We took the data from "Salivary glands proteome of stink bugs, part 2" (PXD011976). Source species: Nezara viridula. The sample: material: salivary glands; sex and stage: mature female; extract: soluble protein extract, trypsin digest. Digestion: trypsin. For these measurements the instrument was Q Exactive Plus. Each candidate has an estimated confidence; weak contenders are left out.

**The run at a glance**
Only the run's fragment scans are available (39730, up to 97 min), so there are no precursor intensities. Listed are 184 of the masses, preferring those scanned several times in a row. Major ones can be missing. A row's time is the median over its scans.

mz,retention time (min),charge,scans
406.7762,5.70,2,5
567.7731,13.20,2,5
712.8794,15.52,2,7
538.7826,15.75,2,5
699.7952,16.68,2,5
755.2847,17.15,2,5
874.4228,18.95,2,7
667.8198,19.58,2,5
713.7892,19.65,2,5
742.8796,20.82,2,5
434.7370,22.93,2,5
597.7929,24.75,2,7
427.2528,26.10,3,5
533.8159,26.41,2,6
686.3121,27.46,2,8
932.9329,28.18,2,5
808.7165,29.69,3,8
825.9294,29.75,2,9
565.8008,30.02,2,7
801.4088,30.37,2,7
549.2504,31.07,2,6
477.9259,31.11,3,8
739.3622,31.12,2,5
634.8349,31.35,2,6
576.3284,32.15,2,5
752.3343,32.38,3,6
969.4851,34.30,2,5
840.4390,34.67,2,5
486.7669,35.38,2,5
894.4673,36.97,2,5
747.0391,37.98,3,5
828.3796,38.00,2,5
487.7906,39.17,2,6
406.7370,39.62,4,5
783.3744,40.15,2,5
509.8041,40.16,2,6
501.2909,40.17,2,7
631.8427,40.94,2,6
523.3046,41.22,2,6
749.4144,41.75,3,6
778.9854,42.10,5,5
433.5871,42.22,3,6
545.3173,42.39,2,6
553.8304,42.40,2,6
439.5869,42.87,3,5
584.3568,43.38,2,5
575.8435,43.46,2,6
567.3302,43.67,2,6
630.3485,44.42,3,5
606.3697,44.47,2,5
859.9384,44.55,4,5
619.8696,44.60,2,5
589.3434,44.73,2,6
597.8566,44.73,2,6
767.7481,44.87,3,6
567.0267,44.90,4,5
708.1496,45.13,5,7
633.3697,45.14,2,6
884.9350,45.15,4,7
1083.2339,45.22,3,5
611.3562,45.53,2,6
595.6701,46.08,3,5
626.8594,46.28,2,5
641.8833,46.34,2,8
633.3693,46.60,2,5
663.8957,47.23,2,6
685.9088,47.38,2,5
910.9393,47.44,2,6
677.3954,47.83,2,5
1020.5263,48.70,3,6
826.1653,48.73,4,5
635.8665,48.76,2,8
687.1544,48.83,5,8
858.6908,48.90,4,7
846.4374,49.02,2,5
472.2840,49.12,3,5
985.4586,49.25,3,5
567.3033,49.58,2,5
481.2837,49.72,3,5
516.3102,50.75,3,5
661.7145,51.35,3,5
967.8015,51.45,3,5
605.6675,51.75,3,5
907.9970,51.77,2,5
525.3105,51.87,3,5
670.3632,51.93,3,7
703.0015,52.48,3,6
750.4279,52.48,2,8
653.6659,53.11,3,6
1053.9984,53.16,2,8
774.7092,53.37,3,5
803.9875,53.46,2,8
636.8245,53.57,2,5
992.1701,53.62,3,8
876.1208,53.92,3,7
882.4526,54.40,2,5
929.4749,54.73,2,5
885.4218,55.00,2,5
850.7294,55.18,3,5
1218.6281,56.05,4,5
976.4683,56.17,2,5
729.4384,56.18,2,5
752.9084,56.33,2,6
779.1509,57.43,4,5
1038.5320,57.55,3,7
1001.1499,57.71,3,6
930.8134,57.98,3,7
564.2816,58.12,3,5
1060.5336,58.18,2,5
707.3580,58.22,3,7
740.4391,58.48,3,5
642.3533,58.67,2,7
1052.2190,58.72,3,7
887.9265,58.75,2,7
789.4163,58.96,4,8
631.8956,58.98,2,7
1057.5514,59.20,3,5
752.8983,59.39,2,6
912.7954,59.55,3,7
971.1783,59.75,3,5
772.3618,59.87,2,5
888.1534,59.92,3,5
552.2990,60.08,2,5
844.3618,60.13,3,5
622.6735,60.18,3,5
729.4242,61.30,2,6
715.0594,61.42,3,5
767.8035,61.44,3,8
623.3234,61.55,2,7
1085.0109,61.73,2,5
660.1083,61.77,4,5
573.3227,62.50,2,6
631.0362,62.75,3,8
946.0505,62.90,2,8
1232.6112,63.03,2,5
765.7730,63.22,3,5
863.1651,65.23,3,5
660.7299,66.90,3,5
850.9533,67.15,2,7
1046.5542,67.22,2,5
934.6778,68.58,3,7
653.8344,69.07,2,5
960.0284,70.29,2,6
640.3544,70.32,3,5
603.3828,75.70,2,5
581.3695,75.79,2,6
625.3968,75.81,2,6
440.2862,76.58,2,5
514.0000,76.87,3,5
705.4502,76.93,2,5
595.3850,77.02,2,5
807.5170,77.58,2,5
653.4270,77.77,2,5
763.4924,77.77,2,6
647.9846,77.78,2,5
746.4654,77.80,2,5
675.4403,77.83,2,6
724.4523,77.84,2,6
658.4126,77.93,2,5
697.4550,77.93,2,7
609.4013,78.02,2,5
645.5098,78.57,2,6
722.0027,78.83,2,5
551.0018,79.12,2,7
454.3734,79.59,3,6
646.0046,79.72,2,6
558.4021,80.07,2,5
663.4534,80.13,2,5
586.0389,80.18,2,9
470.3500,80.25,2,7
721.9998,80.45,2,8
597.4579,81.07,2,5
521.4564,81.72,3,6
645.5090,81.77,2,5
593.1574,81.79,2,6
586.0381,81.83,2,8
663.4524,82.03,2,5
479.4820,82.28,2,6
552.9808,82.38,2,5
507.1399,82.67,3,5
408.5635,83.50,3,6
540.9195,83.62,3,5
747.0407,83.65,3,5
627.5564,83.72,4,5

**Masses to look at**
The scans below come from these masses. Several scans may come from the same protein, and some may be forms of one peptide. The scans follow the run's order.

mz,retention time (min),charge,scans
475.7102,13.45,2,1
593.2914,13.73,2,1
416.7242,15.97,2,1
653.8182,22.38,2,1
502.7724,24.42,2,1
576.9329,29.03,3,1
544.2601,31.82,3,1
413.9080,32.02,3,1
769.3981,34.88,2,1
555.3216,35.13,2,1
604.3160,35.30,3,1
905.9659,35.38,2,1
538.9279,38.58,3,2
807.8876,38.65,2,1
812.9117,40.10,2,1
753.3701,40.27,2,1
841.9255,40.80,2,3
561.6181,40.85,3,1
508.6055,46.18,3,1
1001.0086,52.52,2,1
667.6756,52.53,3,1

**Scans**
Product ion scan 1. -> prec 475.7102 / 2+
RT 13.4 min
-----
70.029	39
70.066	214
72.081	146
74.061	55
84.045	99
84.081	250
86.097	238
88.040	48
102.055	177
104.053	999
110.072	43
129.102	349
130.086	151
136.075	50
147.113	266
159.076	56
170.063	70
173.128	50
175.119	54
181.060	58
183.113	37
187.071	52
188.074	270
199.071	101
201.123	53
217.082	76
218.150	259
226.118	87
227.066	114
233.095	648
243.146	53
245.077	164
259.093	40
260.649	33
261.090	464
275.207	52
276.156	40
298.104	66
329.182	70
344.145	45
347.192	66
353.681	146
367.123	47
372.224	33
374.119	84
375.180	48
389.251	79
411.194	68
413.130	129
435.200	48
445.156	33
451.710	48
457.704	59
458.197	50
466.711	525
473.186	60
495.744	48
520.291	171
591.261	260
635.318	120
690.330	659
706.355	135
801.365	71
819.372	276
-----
What each peak is:
72.08,imm(V)
84.05,imm(E-H2O)
84.08,imm(K-NH3)
88.04,imm(D)
102.06,imm(E)
104.05,imm(M)
129.10,y1-H2O
130.09,y1-NH3
147.11,y1
201.12,y2-NH3
217.08,int. DE-CO
218.15,y2
227.07,int. DE-H2O
233.10,a2
245.08,int. DE
259.09,int. EE
261.09,b2
329.18,y3-H2O
344.15,int. EVD
347.19,y3
374.12,int. DEE
445.16,int. DEEA
473.19,int. EVDE
591.26,y5
690.33,y6
801.37,y7-H2O
819.37,y7
Assignment: MEVDEEAK
Estimated confidence: firm, 99%
Protein: 26S proteasome regulatory subunit RPN2 C-terminal domain-containing protein (NEZAVI_LOCUS8446, A0A9P0MQE1)

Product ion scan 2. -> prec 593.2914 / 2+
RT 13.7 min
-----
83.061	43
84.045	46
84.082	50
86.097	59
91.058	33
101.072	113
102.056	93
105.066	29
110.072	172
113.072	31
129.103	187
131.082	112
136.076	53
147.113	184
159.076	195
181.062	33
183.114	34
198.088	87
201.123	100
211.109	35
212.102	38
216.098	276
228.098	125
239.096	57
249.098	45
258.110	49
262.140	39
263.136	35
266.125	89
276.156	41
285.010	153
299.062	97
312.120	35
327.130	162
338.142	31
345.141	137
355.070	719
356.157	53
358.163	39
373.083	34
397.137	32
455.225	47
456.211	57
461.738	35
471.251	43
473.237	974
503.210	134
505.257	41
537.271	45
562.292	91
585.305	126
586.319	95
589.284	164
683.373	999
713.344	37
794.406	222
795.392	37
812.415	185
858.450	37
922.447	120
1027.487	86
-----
What each peak is:
84.05,imm(E-H2O)
84.08,imm(K-NH3)
86.10,imm(L/I)
101.07,imm(Q)
102.06,imm(E)
129.10,y1-H2O
131.08,a2
147.11,y1
159.08,b2
198.09,int. SQ-H2O
212.10,int. PN
216.10,int. SQ
228.10,b3-H2O
258.11,int. QE
262.14,y2
327.13,int. PND
345.14,int. SQE
356.16,b4-H2O
455.23,y4-H2O
456.21,y4-NH3
461.74,y8-H2O(2+)
473.24,y4
503.21,b5
537.27,int. PLPND
586.32,y5
683.37,y6
713.34,b7
794.41,y7-H2O
795.39,y7-NH3
812.42,y7
Assignment: ASSQEPLPNDK
Estimated confidence: firm, 99%
Protein: Gamma-soluble NSF attachment protein (NEZAVI_LOCUS6834, A0A9P0MND3)

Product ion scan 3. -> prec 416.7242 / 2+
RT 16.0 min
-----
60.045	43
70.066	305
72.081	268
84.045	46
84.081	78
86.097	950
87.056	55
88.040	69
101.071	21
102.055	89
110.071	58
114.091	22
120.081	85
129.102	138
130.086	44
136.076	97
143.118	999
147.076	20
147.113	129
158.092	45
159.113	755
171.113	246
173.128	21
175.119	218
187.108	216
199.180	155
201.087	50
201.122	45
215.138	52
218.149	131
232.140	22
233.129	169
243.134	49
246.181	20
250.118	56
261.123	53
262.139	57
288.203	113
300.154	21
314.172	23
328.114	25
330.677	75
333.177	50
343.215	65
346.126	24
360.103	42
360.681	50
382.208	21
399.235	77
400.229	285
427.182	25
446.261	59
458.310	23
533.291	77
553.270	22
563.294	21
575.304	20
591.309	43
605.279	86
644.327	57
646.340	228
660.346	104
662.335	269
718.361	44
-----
What each peak is:
60.05,a1
72.08,imm(V)
84.05,imm(E-H2O)
84.08,imm(K-NH3)
86.10,imm(L/I)
88.04,imm(D)
102.06,imm(E)
129.10,y1-H2O
130.09,y1-NH3
147.11,y1
159.11,a2
187.11,b2
262.14,y2
300.15,int. VAE
314.17,int. AEL
333.18,y3
446.26,y4
575.30,y5
646.34,y6
Assignment: SVAELADK
Estimated confidence: good, 95%
Protein: Gamma-soluble NSF attachment protein (NEZAVI_LOCUS6834, A0A9P0MND3)

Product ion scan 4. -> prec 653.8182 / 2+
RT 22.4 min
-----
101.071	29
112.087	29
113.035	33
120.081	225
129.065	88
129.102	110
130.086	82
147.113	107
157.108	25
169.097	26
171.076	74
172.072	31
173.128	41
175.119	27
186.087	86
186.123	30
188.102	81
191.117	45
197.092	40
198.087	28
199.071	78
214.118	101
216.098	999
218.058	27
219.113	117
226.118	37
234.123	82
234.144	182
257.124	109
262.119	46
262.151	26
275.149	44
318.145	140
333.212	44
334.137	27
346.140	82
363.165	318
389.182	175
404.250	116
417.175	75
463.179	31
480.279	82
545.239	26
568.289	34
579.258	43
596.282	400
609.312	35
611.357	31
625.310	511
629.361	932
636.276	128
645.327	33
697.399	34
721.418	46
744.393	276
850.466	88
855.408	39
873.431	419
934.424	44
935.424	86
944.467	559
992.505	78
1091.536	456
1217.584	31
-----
What each peak is:
101.07,imm(Q)
120.08,imm(F)
129.10,y1-H2O
130.09,y1-NH3
147.11,y1
186.09,int. QG
188.10,a2
191.12,int. FA-CO
198.09,b2-H2O
199.07,b2-NH3
216.10,b2
219.11,int. FA
226.12,int. PQ
234.12,int. NF-CO
262.12,int. NF
346.14,b3-NH3
363.17,b3
404.25,y4
417.18,b4-NH3
463.18,int. FAED
545.24,b5-H2O
611.36,y6-H2O
629.36,y6
744.39,y7
873.43,y8
944.47,y9
1091.54,y10
Assignment: TNFAEDPQGSLK
Estimated confidence: firm, 98%
Protein: Serpin domain-containing protein (NEZAVI_LOCUS8764, A0A9P0HBL2)

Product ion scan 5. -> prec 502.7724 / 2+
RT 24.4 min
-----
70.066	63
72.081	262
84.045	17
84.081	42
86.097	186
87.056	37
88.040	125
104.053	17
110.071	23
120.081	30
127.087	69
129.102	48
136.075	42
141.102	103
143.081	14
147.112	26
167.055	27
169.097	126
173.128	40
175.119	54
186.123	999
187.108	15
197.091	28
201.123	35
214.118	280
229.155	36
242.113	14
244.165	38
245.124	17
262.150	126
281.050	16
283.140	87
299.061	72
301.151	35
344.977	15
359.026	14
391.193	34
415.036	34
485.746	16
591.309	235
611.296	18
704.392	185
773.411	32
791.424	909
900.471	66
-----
What each peak is:
72.08,imm(V)
84.05,imm(E-H2O)
86.10,imm(L/I)
87.06,a1
169.10,int. VS-H2O
173.13,int. SL-CO
175.12,y1
186.12,a2
187.11,int. VS
197.09,b2-NH3
201.12,int. SL
214.12,b2
245.12,y2-NH3
262.15,y2
283.14,b3-H2O
301.15,b3
391.19,y3
591.31,y5
704.39,y6
773.41,y7-H2O
791.42,y7
Assignment: NVSLSLESR
Estimated confidence: firm, 99%
Protein: 26S proteasome regulatory subunit RPN2 C-terminal domain-containing protein (NEZAVI_LOCUS8446, A0A9P0MQE1)

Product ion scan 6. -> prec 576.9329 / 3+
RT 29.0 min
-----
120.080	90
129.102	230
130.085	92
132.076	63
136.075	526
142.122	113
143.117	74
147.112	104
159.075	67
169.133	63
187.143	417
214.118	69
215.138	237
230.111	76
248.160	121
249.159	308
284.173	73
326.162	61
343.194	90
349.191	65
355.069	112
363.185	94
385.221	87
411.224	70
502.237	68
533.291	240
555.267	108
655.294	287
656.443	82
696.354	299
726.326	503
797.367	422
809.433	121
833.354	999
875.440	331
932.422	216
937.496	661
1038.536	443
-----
What each peak is:
129.10,y1-H2O
130.09,y1-NH3
136.08,imm(Y)
147.11,y1
248.16,y2
326.16,b2-NH3
343.19,b2
411.22,y3
502.24,b8(2+)
555.27,b4
655.29,y5
726.33,y6
797.37,y7
833.35,b6
932.42,b7
Assignment: WRPDYDVAADEYTK
Estimated confidence: firm, 99%
Protein: Gamma-soluble NSF attachment protein (NEZAVI_LOCUS6834, A0A9P0MND3)

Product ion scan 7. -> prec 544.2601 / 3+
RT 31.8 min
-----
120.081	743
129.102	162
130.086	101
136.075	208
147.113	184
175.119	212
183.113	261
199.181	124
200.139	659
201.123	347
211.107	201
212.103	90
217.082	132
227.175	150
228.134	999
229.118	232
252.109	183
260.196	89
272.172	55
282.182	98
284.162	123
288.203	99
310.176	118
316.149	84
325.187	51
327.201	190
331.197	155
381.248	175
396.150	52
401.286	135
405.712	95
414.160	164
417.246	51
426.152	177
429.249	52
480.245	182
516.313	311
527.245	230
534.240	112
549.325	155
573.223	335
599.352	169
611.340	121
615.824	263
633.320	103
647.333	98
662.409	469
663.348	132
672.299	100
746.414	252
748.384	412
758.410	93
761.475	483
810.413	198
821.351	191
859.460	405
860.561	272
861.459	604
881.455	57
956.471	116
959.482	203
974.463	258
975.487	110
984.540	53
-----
What each peak is:
120.08,imm(F)
175.12,y1
252.11,b2
288.20,y2
401.29,y3
405.71,y6(2+)
516.31,y4
534.24,b5
599.35,y5-CH4SO
663.35,y5
746.41,y6-CH4SO
810.41,y6
821.35,b8
881.46,y7
Assignment: NHPGQESAFM(+15.99)DILR
Estimated confidence: firm, 99%
Protein: Neuropeptide (NEZAVI_LOCUS7024, A0A9P0MK92)

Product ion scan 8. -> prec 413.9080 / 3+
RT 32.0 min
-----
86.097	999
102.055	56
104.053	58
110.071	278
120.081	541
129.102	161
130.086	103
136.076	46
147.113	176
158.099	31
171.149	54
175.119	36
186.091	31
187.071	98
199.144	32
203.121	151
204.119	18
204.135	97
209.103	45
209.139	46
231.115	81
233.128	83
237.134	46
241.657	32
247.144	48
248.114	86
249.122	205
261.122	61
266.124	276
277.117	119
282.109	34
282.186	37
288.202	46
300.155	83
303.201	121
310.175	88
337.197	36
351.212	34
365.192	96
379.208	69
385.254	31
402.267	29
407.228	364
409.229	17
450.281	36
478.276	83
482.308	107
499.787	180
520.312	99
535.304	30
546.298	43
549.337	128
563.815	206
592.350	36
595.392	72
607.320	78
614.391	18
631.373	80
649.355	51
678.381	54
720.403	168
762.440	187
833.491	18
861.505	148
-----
What each peak is:
86.10,imm(L/I)
102.06,imm(E)
110.07,imm(H)
129.10,y1-H2O
130.09,y1-NH3
136.08,imm(Y)
147.11,y1
204.12,y3(2+)
209.10,int. AH
209.14,int. HV-CO
233.13,int. PY-CO
237.13,int. HV
261.12,int. PY
266.12,int. GAH
310.18,y2
351.21,a4
365.19,int. GAHV
379.21,b4
407.23,y3
450.28,a5
478.28,b5
499.79,y8(2+)
520.31,y4
535.30,y9(2+)
563.82,y10(2+)
649.36,y5
720.40,b7
762.44,y6
833.49,b8
861.51,y7
Assignment: LGAHVLELPYK
Estimated confidence: firm, 99%
Protein: Serpin domain-containing protein (NEZAVI_LOCUS8764, A0A9P0HBL2)

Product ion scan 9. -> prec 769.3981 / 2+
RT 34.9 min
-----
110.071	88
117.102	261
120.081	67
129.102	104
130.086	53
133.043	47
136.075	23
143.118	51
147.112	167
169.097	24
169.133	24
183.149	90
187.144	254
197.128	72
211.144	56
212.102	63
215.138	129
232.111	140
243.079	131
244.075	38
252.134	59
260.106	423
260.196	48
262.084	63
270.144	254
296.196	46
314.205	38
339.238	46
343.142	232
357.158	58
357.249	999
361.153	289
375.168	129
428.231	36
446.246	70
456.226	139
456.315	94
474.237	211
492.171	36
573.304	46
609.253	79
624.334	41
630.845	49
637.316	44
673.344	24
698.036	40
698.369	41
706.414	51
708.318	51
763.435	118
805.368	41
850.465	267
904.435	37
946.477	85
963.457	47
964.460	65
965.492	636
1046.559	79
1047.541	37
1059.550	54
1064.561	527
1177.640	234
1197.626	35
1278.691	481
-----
What each peak is:
129.10,y1-H2O
130.09,y1-NH3
133.04,imm(C(cam))
136.08,imm(Y)
147.11,y1
169.13,int. VP-CO
183.15,int. PL-CO
187.14,int. TL-CO
197.13,int. VP
211.14,int. PL
215.14,int. TL
232.11,a2
244.08,int. C(+57.02)T-H2O
260.11,b2
260.20,y2
262.08,int. C(+57.02)T
296.20,int. TLV-H2O
314.21,int. TLV
339.24,y3-H2O
343.14,b3-H2O
357.16,int. C(+57.02)TL-H2O
357.25,y3
361.15,b3
375.17,int. C(+57.02)TL
456.23,b4-H2O
456.32,y4
474.24,b4
573.30,b5
630.85,y12-H2O(2+)
706.41,y6
763.44,y7
850.47,y8
965.49,y9
1047.54,y10-NH3
1064.56,y10
1177.64,y11
1278.69,y12
Assignment: VC(+57.02)TLVDSGSYVPLK
Estimated confidence: firm, 99%
Protein: 26S proteasome regulatory subunit RPN2 C-terminal domain-containing protein (NEZAVI_LOCUS8446, A0A9P0MQE1)

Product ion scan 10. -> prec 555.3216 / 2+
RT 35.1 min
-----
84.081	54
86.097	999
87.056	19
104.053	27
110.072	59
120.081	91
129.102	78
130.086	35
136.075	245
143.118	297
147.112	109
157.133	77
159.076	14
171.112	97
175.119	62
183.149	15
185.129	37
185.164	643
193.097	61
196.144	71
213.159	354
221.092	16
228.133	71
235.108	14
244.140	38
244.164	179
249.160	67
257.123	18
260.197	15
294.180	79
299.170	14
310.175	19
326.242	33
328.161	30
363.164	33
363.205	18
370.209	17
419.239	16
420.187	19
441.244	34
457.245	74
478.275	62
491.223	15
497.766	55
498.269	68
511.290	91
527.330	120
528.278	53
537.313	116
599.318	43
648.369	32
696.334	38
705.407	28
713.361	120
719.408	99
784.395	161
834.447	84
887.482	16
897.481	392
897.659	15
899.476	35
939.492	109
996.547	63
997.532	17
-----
What each peak is:
84.08,imm(K-NH3)
86.10,imm(L/I)
87.06,imm(N)
120.08,imm(F)
129.10,y1-H2O
130.09,y1-NH3
136.08,imm(Y)
147.11,y1
157.13,int. LA-CO
185.13,int. LA
185.16,a2
213.16,b2
235.11,int. AY
257.12,int. ANA
294.18,y2
299.17,int. LAN
326.24,b3
328.16,int. ANAA
370.21,int. LANA
420.19,int. NAAY
457.25,y3
528.28,y4
599.32,y5
696.33,y6-NH3
713.36,y6
784.40,y7
897.48,y8
996.55,y9
Assignment: IVLANAAYFK
Estimated confidence: firm, 99%
Protein: Serpin domain-containing protein (NEZAVI_LOCUS8764, A0A9P0HBL2)

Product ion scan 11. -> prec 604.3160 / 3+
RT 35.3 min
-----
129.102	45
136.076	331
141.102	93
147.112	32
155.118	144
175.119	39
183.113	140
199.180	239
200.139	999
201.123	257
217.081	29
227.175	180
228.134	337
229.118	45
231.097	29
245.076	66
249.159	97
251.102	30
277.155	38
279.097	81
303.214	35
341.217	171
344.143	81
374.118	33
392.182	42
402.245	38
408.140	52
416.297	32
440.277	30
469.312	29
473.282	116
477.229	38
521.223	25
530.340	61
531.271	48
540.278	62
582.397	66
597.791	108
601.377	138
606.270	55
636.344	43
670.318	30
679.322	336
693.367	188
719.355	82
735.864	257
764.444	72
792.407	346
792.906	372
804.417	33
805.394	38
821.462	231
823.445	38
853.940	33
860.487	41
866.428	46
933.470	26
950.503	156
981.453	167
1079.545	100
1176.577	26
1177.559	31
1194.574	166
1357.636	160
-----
What each peak is:
129.10,y1-H2O
136.08,imm(Y)
147.11,y1
199.18,int. IL-CO
200.14,a2
217.08,int. DE-CO
227.18,int. IL
228.13,b2
245.08,int. DE
249.16,int. LY-CO
251.10,int. YD-CO
277.16,int. LY
279.10,int. YD
303.21,y2
341.22,b3
374.12,int. DEE
392.18,int. LYD
408.14,int. YDE
416.30,y3
521.22,int. LYDE
530.34,y4
531.27,y9-H2O(2+)
540.28,y9(2+)
597.79,y10(2+)
601.38,y5
670.32,y11-H2O(2+)
679.32,y11(2+)
735.86,y12(2+)
764.44,y6
792.41,y13(2+)
792.91,y13(2+)+i
821.46,y7
933.47,y8-NH3
950.50,y8
1079.55,y9
1194.57,y10
1357.64,y11
Assignment: NILLYDEEGYANLRK
Estimated confidence: firm, 99%
Protein: Translocon-associated protein subunit delta (NEZAVI_LOCUS13020, A0A9P0MTQ1)

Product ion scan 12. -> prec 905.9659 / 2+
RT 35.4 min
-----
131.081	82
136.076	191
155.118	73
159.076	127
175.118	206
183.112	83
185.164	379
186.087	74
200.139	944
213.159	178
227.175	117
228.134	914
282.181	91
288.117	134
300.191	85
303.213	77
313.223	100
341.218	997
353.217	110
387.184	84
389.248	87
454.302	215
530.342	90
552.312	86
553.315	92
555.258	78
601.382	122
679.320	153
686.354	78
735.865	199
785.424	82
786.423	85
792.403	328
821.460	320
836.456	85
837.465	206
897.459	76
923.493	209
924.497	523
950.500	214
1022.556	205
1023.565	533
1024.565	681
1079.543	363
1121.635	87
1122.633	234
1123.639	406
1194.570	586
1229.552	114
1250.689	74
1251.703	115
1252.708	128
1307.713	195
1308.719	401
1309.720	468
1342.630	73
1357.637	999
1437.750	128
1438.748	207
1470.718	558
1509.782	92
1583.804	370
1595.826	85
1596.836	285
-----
The same neutral mass as scan 11, in a different charge state and at about the same time. Recurring here: that scan's y7, y8, y9, y10, y11, y11(2+), y12(2+) and y13(2+).
What each peak is:
136.08,imm(Y)
186.09,int. AN
200.14,a2
227.18,int. IL
228.13,b2
303.21,y2
313.22,a3
341.22,b3
454.30,b4
530.34,y4
601.38,y5
679.32,y11(2+)
735.87,y12(2+)
792.40,y13(2+)
821.46,y7
897.46,precursor-NH3(2+)
950.50,y8
1079.54,y9
1194.57,y10
1357.64,y11
1470.72,y12
1583.80,y13
Assignment: NILLYDEEGYANLRK
Estimated confidence: good, 90%
Protein: Translocon-associated protein subunit delta (NEZAVI_LOCUS13020, A0A9P0MTQ1)

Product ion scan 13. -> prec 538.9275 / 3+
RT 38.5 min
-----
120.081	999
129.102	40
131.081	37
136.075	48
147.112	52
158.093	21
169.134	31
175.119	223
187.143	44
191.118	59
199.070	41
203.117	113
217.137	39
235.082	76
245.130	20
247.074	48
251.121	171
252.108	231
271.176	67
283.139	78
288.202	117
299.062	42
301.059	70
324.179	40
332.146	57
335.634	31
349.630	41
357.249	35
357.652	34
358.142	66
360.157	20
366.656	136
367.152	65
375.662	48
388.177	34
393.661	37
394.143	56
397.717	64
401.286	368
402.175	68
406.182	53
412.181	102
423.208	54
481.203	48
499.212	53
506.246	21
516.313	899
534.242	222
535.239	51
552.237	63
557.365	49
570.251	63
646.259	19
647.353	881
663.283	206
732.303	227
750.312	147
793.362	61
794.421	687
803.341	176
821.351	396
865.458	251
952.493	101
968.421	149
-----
Compared with scan 7, the neutral mass is about 16.00 Da lighter. Shared peaks include that scan's b2, b5, b8, y1, y2, y3 and y4. Shifted by that mass, divided by the ion's charge: that scan's y5 to 647.35, y6 to 794.42, y6(2+) to 397.72, y7 to 865.46.
What each peak is:
120.08,imm(F)
158.09,y1-NH3
175.12,y1
235.08,b2-NH3
247.07,int. MD
252.11,b2
271.18,y2-NH3
283.14,int. PGQ
288.20,y2
324.18,y5(2+)
332.15,b6(2+)
360.16,int. MDI
366.66,b7-H2O(2+)
375.66,b7(2+)
394.14,int. FMD
397.72,y6(2+)
401.29,y3
402.18,b8-H2O(2+)
406.18,b4
412.18,int. PGQE
499.21,int. PGQES
506.25,a5
516.31,y4
534.24,b5
570.25,int. PGQESA
646.26,b6-NH3
647.35,y5
663.28,b6
732.30,b7-H2O
750.31,b7
793.36,a8
794.42,y6
803.34,b8-H2O
821.35,b8
865.46,y7
952.49,y8
968.42,b9
Assignment: NHPGQESAFMDILR
Estimated confidence: firm, 99%
Protein: Neuropeptide (NEZAVI_LOCUS7024, A0A9P0MK92)

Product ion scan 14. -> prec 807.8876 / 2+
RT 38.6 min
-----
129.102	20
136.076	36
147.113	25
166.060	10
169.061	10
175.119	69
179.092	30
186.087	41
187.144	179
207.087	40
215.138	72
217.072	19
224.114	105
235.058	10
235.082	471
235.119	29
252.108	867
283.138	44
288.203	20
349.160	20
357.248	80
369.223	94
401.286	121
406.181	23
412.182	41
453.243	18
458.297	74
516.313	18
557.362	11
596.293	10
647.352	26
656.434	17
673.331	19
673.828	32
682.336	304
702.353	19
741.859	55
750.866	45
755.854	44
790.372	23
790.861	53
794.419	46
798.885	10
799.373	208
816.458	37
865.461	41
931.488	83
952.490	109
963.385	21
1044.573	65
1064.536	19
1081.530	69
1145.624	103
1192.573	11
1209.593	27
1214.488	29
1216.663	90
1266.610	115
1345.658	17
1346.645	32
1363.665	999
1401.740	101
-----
The same neutral mass as scan 13, at another charge and at about the same time. The peaks in common include scan 13's y1, y2, y3, y4, y5, y6, y7 and y8.
What each peak is:
175.12,y1
186.09,int. GQ
224.11,a2
235.08,b2-NH3
235.12,int. HP
252.11,b2
283.14,int. PGQ
288.20,y2
349.16,b3
401.29,y3
406.18,b4
412.18,int. PGQE
516.31,y4
596.29,y10-H2O(2+)
647.35,y5
673.33,y12-H2O(2+)
673.83,y12-NH3(2+)
682.34,y12(2+)
741.86,y13-H2O(2+)
750.87,y13(2+)
794.42,y6
798.89,precursor-H2O(2+)
799.37,precursor-NH3(2+)
865.46,y7
952.49,y8
1081.53,y9
1192.57,y10-NH3
1209.59,y10
1214.49,b11
1266.61,y11
1345.66,y12-H2O
1346.65,y12-NH3
1363.67,y12
Assignment: NHPGQESAFMDILR
Estimated confidence: firm, 99%
Protein: Neuropeptide (NEZAVI_LOCUS7024, A0A9P0MK92)

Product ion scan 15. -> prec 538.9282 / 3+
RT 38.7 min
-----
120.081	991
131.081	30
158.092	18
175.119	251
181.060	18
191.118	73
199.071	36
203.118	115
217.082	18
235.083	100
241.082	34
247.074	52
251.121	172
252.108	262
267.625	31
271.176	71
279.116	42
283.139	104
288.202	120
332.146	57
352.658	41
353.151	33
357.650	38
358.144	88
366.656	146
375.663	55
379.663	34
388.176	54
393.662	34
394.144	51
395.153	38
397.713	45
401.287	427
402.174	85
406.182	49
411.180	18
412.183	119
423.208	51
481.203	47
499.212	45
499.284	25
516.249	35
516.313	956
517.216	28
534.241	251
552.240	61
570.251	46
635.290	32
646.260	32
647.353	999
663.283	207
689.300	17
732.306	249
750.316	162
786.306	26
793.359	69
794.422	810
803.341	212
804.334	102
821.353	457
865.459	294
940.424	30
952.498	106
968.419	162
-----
Same precursor as scan 13 and at about the same time. Shared peaks include scan 13's y2, y3, y4, y5, y6, y6(2+), y7 and y8.
What each peak is:
120.08,imm(F)
158.09,y1-NH3
175.12,y1
199.07,int. ES-H2O
217.08,int. ES
235.08,b2-NH3
247.07,int. MD
251.12,int. FM-CO
252.11,b2
267.63,b5(2+)
271.18,y2-NH3
279.12,int. FM
283.14,int. PGQ
288.20,y2
332.15,b6(2+)
366.66,b7-H2O(2+)
375.66,b7(2+)
388.18,b4-H2O
394.14,int. FMD
397.71,y6(2+)
401.29,y3
402.17,b8-H2O(2+)
406.18,b4
411.18,b8(2+)
412.18,int. PGQE
499.21,int. PGQES
499.28,y4-NH3
516.31,y4
517.22,b5-NH3
534.24,b5
570.25,int. PGQESA
635.29,a6
646.26,b6-NH3
647.35,y5
663.28,b6
732.31,b7-H2O
750.32,b7
793.36,a8
794.42,y6
803.34,b8-H2O
821.35,b8
865.46,y7
940.42,a9
952.50,y8
968.42,b9
Assignment: NHPGQESAFMDILR
Estimated confidence: firm, 99%
Protein: Neuropeptide (NEZAVI_LOCUS7024, A0A9P0MK92)

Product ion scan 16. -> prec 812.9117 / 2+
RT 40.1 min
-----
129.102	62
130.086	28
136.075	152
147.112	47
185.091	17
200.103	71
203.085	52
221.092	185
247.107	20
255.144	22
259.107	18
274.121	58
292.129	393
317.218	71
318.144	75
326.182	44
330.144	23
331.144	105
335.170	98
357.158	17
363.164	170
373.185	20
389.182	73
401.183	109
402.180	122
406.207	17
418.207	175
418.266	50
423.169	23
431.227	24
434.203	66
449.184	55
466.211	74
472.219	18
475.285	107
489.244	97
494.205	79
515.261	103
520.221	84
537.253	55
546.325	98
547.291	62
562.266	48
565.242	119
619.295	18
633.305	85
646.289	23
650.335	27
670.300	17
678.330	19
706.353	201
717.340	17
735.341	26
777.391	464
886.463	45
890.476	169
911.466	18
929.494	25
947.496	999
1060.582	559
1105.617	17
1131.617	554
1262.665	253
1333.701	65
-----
What each peak is:
129.10,y1-H2O
130.09,y1-NH3
136.08,imm(Y)
147.11,y1
200.10,int. GAA
203.09,b2-H2O
221.09,b2
274.12,b3-H2O
292.13,b3
317.22,y3
331.14,int. GAAM
335.17,a4
363.16,b4
402.18,int. GIAC(+57.02)
418.27,y4
466.21,a5
475.29,y5
494.21,b5
546.33,y6
565.24,b6
650.34,a7
678.33,b7
706.35,y7
717.34,b8-H2O
735.34,b8
777.39,y8
890.48,y9
929.49,y10-H2O
947.50,y10
1060.58,y11
1131.62,y12
1262.67,y13
1333.70,y14
Assignment: YGAAMALGIAC(+57.02)AGTGLK
Estimated confidence: firm, 99%
Protein: 26S proteasome regulatory subunit RPN2 C-terminal domain-containing protein (NEZAVI_LOCUS8446, A0A9P0MQE1)

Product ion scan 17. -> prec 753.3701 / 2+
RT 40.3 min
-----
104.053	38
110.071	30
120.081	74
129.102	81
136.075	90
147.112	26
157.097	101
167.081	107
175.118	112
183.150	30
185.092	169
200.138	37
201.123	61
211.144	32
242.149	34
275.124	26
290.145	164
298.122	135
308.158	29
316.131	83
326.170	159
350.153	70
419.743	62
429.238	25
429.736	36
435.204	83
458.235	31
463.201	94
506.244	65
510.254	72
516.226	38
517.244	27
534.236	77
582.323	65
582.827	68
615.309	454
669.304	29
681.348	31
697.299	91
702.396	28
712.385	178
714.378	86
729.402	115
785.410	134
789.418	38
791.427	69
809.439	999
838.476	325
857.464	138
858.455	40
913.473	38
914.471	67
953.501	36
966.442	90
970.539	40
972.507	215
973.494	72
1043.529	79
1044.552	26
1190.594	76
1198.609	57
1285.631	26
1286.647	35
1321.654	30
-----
What each peak is:
104.05,imm(M)
120.08,imm(F)
129.10,y1-H2O
136.08,imm(Y)
147.11,y1
157.10,a2
167.08,b2-H2O
183.15,int. PL-CO
185.09,b2
211.14,int. PL
298.12,b3-H2O
316.13,b3
350.15,int. MFA
435.20,a4
463.20,b4
506.24,a5
516.23,b5-H2O
534.24,b5
669.30,a6
697.30,b6
712.39,y6
791.43,y7-H2O
809.44,y7
972.51,y8
1043.53,y9
1190.59,y10
1321.65,y11
Assignment: PSMFAYPPPLEEK
Estimated confidence: firm, 99%
Protein: 26S proteasome regulatory subunit RPN2 C-terminal domain-containing protein (NEZAVI_LOCUS8446, A0A9P0MQE1)

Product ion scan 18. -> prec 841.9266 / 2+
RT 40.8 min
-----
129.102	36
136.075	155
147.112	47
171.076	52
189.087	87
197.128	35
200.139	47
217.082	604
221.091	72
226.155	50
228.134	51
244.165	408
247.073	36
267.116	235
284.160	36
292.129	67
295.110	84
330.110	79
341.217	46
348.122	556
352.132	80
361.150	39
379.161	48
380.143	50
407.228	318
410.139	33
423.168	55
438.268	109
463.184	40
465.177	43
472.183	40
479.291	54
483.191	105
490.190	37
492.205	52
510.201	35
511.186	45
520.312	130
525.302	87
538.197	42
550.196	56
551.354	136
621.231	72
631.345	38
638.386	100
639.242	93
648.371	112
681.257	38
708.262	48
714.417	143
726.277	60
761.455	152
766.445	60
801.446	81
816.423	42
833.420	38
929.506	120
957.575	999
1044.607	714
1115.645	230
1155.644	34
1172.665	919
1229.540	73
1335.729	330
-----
What each peak is:
129.10,y1-H2O
136.08,imm(Y)
147.11,y1
189.09,a2
197.13,int. PV
217.08,b2
221.09,int. YG
226.16,y2-H2O
244.17,y2
247.07,int. DM
267.12,int. MY-CO
284.16,int. SPV
292.13,int. YGA
295.11,int. MY
330.11,b3-H2O
341.22,int. VLQ
348.12,b3
352.13,int. MYG
379.16,int. YGAS
407.23,y3
410.14,int. DMY
423.17,int. MYGA
438.27,int. PVLQ
479.29,y8(2+)
483.19,a4
511.19,b4
520.31,y4
550.20,b5-H2O
551.35,int. PVLQI
621.23,b6-H2O
631.35,y5-NH3
639.24,b6
648.37,y5
708.26,b7-H2O
714.42,int. PVLQIY
726.28,b7
761.46,y6
833.42,precursor-NH3(2+)
957.58,y8
1044.61,y9
1115.65,y10
1155.64,y11-NH3
1172.67,y11
1335.73,y12
Assignment: TDMYGASPVLQIYPK
Estimated confidence: good, 90%
Protein: Uncharacterized protein (NEZAVI_LOCUS13872, A0A9P0MW20)

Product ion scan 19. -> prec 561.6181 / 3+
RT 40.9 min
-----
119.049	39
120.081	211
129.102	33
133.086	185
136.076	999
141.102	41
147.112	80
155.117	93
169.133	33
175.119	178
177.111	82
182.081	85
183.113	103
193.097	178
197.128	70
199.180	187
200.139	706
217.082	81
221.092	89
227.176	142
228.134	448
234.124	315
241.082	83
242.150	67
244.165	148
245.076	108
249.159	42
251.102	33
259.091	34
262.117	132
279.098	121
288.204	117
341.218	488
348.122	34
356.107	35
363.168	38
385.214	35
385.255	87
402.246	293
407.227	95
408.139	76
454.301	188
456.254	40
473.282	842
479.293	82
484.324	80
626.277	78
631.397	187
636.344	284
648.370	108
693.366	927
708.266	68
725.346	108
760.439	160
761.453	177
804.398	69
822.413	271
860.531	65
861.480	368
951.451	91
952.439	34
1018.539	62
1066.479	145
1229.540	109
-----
Compared with scan 12, the neutral mass is about 128.08 Da lighter. Shared peaks include scan 12's b2, b3 and b4. Shifted by that mass: scan 12's y7 to 693.37 (y6 here), y8 to 822.41 (y7 here), y9 to 951.45 (y8 here), y10 to 1066.48 (y9 here), y11 to 1229.54 (y10 here).
What each peak is:
136.08,imm(Y)
175.12,y1
193.10,int. GY-CO
199.18,int. IL-CO
200.14,a2
217.08,int. DE-CO
221.09,int. GY
227.18,int. IL
228.13,b2
241.08,int. EE-H2O
245.08,int. DE
251.10,int. YD-CO
259.09,int. EE
279.10,int. YD
288.20,y2
341.22,b3
402.25,y3
408.14,int. YDE
454.30,b4
456.25,y4-NH3
473.28,y4
636.34,y5
693.37,y6
804.40,y7-H2O
822.41,y7
951.45,y8
1066.48,y9
1229.54,y10
Assignment: NILLYDEEGYANLR
Estimated confidence: firm, 99%
Protein: Translocon-associated protein subunit delta (NEZAVI_LOCUS13020, A0A9P0MTQ1)
Apparently also in the isolation window: NFTEFVPLR (2+), giving b2 262.12, b3 363.17, y3 385.26, y4 484.32, y6 760.44, y7 861.48

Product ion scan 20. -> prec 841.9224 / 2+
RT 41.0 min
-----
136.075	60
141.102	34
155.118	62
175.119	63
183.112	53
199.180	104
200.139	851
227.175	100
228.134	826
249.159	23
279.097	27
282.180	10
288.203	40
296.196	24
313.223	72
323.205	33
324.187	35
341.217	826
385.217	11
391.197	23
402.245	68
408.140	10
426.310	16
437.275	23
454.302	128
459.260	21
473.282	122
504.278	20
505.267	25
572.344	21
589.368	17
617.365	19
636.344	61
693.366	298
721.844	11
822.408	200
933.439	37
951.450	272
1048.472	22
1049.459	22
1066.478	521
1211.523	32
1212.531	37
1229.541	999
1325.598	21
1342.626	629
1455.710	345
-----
Same neutral mass as scan 19, in a different charge state and at about the same time. Shared peaks include scan 19's y3, y4, y5, y6, y7, y8, y9 and y10.
What each peak is:
136.08,imm(Y)
175.12,y1
199.18,int. IL-CO
200.14,a2
227.18,int. IL
228.13,b2
279.10,int. YD
288.20,y2
313.22,a3
323.21,b3-H2O
324.19,b3-NH3
341.22,b3
385.22,y3-NH3
402.25,y3
408.14,int. YDE
426.31,a4
437.28,b4-NH3
454.30,b4
473.28,y4
505.27,int. LLYD
589.37,a5
617.37,b5
636.34,y5
693.37,y6
822.41,y7
933.44,y8-H2O
951.45,y8
1048.47,y9-H2O
1049.46,y9-NH3
1066.48,y9
1211.52,y10-H2O
1212.53,y10-H2O+i
1229.54,y10
1325.60,y11-NH3
1342.63,y11
1455.71,y12
Assignment: NILLYDEEGYANLR
Estimated confidence: firm, 99%
Protein: Translocon-associated protein subunit delta (NEZAVI_LOCUS13020, A0A9P0MTQ1)

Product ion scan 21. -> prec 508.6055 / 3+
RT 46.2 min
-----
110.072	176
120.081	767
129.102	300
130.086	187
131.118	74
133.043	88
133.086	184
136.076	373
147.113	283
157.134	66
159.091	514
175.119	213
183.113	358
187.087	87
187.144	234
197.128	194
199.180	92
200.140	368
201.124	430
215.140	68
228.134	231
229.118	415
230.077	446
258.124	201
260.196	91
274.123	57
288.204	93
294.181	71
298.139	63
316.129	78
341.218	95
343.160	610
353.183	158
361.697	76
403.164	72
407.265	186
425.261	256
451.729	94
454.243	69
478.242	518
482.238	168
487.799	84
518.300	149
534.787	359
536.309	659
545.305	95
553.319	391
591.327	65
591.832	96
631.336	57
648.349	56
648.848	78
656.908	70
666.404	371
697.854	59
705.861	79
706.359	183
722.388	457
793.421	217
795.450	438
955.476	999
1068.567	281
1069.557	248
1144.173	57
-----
What each peak is:
110.07,imm(H)
133.04,imm(C(cam))
175.12,y1
201.12,a2
229.12,b2
288.20,y2
341.22,int. NLL
343.16,b3
403.16,int. LC(+57.02)E
425.26,y3
478.24,y7(2+)
534.79,y8(2+)
553.32,y4
591.33,y9(2+)
591.83,y9(2+)+i
648.35,y10(2+)
648.85,y10(2+)+i
666.40,y5
705.86,y11(2+)
795.45,y6
955.48,y7
1068.57,y8
Assignment: LDNLLC(+57.02)EIQHLR
Estimated confidence: firm, 99%
Protein: THO complex subunit 5 (NEZAVI_LOCUS10504, A0A9P0HGC6)

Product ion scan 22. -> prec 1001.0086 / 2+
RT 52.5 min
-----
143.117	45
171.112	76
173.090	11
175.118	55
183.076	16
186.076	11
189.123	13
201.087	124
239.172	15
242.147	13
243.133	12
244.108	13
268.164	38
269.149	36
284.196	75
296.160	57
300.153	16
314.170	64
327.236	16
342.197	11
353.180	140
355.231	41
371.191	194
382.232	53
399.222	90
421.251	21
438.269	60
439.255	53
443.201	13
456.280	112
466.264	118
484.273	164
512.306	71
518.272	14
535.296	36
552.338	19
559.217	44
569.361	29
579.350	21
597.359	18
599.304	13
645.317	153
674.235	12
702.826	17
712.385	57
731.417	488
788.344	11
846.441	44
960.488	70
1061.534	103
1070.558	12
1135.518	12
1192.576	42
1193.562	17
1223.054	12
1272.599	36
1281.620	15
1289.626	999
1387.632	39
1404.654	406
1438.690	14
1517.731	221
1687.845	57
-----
What each peak is:
143.12,int. IG-CO
171.11,int. IG
173.09,a2
175.12,y1
183.08,b2-H2O
201.09,b2
242.15,int. AIG
284.20,int. IGL
296.16,b3-H2O
314.17,b3
353.18,b4-H2O
355.23,int. AIGL
371.19,b4
399.22,int. GLLD
421.25,y3
439.26,int. LLDP
456.28,a5
466.26,b5-H2O
484.27,b5
518.27,y4-NH3
535.30,y4
559.22,int. PMTND
569.36,a6
579.35,b6-H2O
597.36,b6
645.32,y11(2+)
702.83,y12(2+)
712.39,b7
731.42,y6
846.44,y7
960.49,y8
1061.53,y9
1192.58,y10
1272.60,y11-NH3
1289.63,y11
1387.63,y12-NH3
1404.65,y12
1517.73,y13
1687.85,y15
Assignment: EAIGLLDPMTNDPVNFVR
Estimated confidence: firm, 99%
Protein: 26S proteasome regulatory subunit RPN2 C-terminal domain-containing protein (NEZAVI_LOCUS8446, A0A9P0MQE1)

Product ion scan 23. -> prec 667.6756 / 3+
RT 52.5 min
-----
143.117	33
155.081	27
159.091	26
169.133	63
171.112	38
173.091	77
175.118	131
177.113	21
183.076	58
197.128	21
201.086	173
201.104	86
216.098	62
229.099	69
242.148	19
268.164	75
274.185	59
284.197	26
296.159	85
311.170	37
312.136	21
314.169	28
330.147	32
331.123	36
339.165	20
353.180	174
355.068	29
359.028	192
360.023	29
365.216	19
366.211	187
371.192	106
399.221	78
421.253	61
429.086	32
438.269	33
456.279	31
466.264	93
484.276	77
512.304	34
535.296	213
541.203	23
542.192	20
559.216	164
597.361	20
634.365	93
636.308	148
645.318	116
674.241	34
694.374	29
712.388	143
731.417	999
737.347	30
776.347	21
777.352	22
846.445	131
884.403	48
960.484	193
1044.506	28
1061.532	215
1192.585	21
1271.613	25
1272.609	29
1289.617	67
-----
Same neutral mass as scan 22, at another charge and at about the same time. Shared peaks include that scan's y4, y6, y7, y8, y9, y10, y11 and y11(2+).
What each peak is:
143.12,int. IG-CO
169.13,int. PV-CO
171.11,int. IG
173.09,a2
175.12,y1
183.08,b2-H2O
197.13,int. PV
201.09,b2
201.10,int. PM-CO
216.10,int. TN
229.10,int. PM
242.15,int. AIG
274.19,y2
284.20,int. IGL
296.16,b3-H2O
311.17,int. PVN
312.14,int. PMT-H2O
314.17,b3
330.15,int. PMT
331.12,int. TND
353.18,b4-H2O
366.21,y6(2+)
371.19,b4
399.22,int. GLLD
421.25,y3
456.28,a5
466.26,b5-H2O
484.28,b5
535.30,y4
559.22,int. PMTND
597.36,b6
634.37,y5
636.31,y11-H2O(2+)
645.32,y11(2+)
694.37,b7-H2O
712.39,b7
731.42,y6
846.45,y7
960.48,y8
1044.51,y9-NH3
1061.53,y9
1192.59,y10
1271.61,y11-H2O
1272.61,y11-NH3
1289.62,y11
Assignment: EAIGLLDPMTNDPVNFVR
Estimated confidence: firm, 99%
Protein: 26S proteasome regulatory subunit RPN2 C-terminal domain-containing protein (NEZAVI_LOCUS8446, A0A9P0MQE1)

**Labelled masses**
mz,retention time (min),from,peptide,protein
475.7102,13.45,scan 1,MEVDEEAK,26S proteasome regulatory subunit RPN2 C-terminal domain-containing protein (A0A9P0MQE1)
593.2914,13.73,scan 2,ASSQEPLPNDK,Gamma-soluble NSF attachment protein (A0A9P0MND3)
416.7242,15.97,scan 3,SVAELADK,Gamma-soluble NSF attachment protein (A0A9P0MND3)
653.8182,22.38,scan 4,TNFAEDPQGSLK,Serpin domain-containing protein (A0A9P0HBL2)
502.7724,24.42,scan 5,NVSLSLESR,26S proteasome regulatory subunit RPN2 C-terminal domain-containing protein (A0A9P0MQE1)
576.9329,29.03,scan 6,WRPDYDVAADEYTK,Gamma-soluble NSF attachment protein (A0A9P0MND3)
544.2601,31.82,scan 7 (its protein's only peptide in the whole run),NHPGQESAFM(+15.99)DILR,Neuropeptide (A0A9P0MK92) (rests on one peptide)
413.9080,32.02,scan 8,LGAHVLELPYK,Serpin domain-containing protein (A0A9P0HBL2)
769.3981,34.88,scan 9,VC(+57.02)TLVDSGSYVPLK,26S proteasome regulatory subunit RPN2 C-terminal domain-containing protein (A0A9P0MQE1)
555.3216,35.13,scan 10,IVLANAAYFK,Serpin domain-containing protein (A0A9P0HBL2)
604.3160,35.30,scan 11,NILLYDEEGYANLRK,Translocon-associated protein subunit delta (A0A9P0MTQ1)
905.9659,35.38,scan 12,NILLYDEEGYANLRK,Translocon-associated protein subunit delta (A0A9P0MTQ1)
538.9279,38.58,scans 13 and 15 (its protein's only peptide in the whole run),NHPGQESAFMDILR,Neuropeptide (A0A9P0MK92) (rests on one peptide)
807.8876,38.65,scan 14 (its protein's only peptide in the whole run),NHPGQESAFMDILR,Neuropeptide (A0A9P0MK92) (rests on one peptide)
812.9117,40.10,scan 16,YGAAMALGIAC(+57.02)AGTGLK,26S proteasome regulatory subunit RPN2 C-terminal domain-containing protein (A0A9P0MQE1)
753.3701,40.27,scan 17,PSMFAYPPPLEEK,26S proteasome regulatory subunit RPN2 C-terminal domain-containing protein (A0A9P0MQE1)
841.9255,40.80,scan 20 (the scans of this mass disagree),NILLYDEEGYANLR,Translocon-associated protein subunit delta (A0A9P0MTQ1)
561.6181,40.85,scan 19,NILLYDEEGYANLR,Translocon-associated protein subunit delta (A0A9P0MTQ1)
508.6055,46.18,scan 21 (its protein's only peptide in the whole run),LDNLLC(+57.02)EIQHLR,THO complex subunit 5 (A0A9P0HGC6) (rests on one peptide)
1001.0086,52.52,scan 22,EAIGLLDPMTNDPVNFVR,26S proteasome regulatory subunit RPN2 C-terminal domain-containing protein (A0A9P0MQE1)
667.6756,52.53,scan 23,EAIGLLDPMTNDPVNFVR,26S proteasome regulatory subunit RPN2 C-terminal domain-containing protein (A0A9P0MQE1)

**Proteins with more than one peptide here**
- Scans 1, 5, 9, 16, 17, 22 and 23: 6 peptides of 26S proteasome regulatory subunit RPN2 C-terminal domain-containing protein (NEZAVI_LOCUS8446, A0A9P0MQE1). These scans cover residues 142-176, 235-243, 290-302, 334-341 and 384-397 of its 447 residues.
- Scans 2, 3 and 6: 3 peptides of Gamma-soluble NSF attachment protein (NEZAVI_LOCUS6834, A0A9P0MND3). These scans cover residues 27-40, 93-100 and 298-308 of its 323 residues.
- Scans 4, 8 and 10: 3 peptides of Serpin domain-containing protein (NEZAVI_LOCUS8764, A0A9P0HBL2). These scans cover residues 150-161, 190-199 and 243-253 of its 410 residues.
- Scans 11, 12, 19 and 20: 2 peptides of Translocon-associated protein subunit delta (NEZAVI_LOCUS13020, A0A9P0MTQ1). These scans cover residues 98-112 of its 132 residues.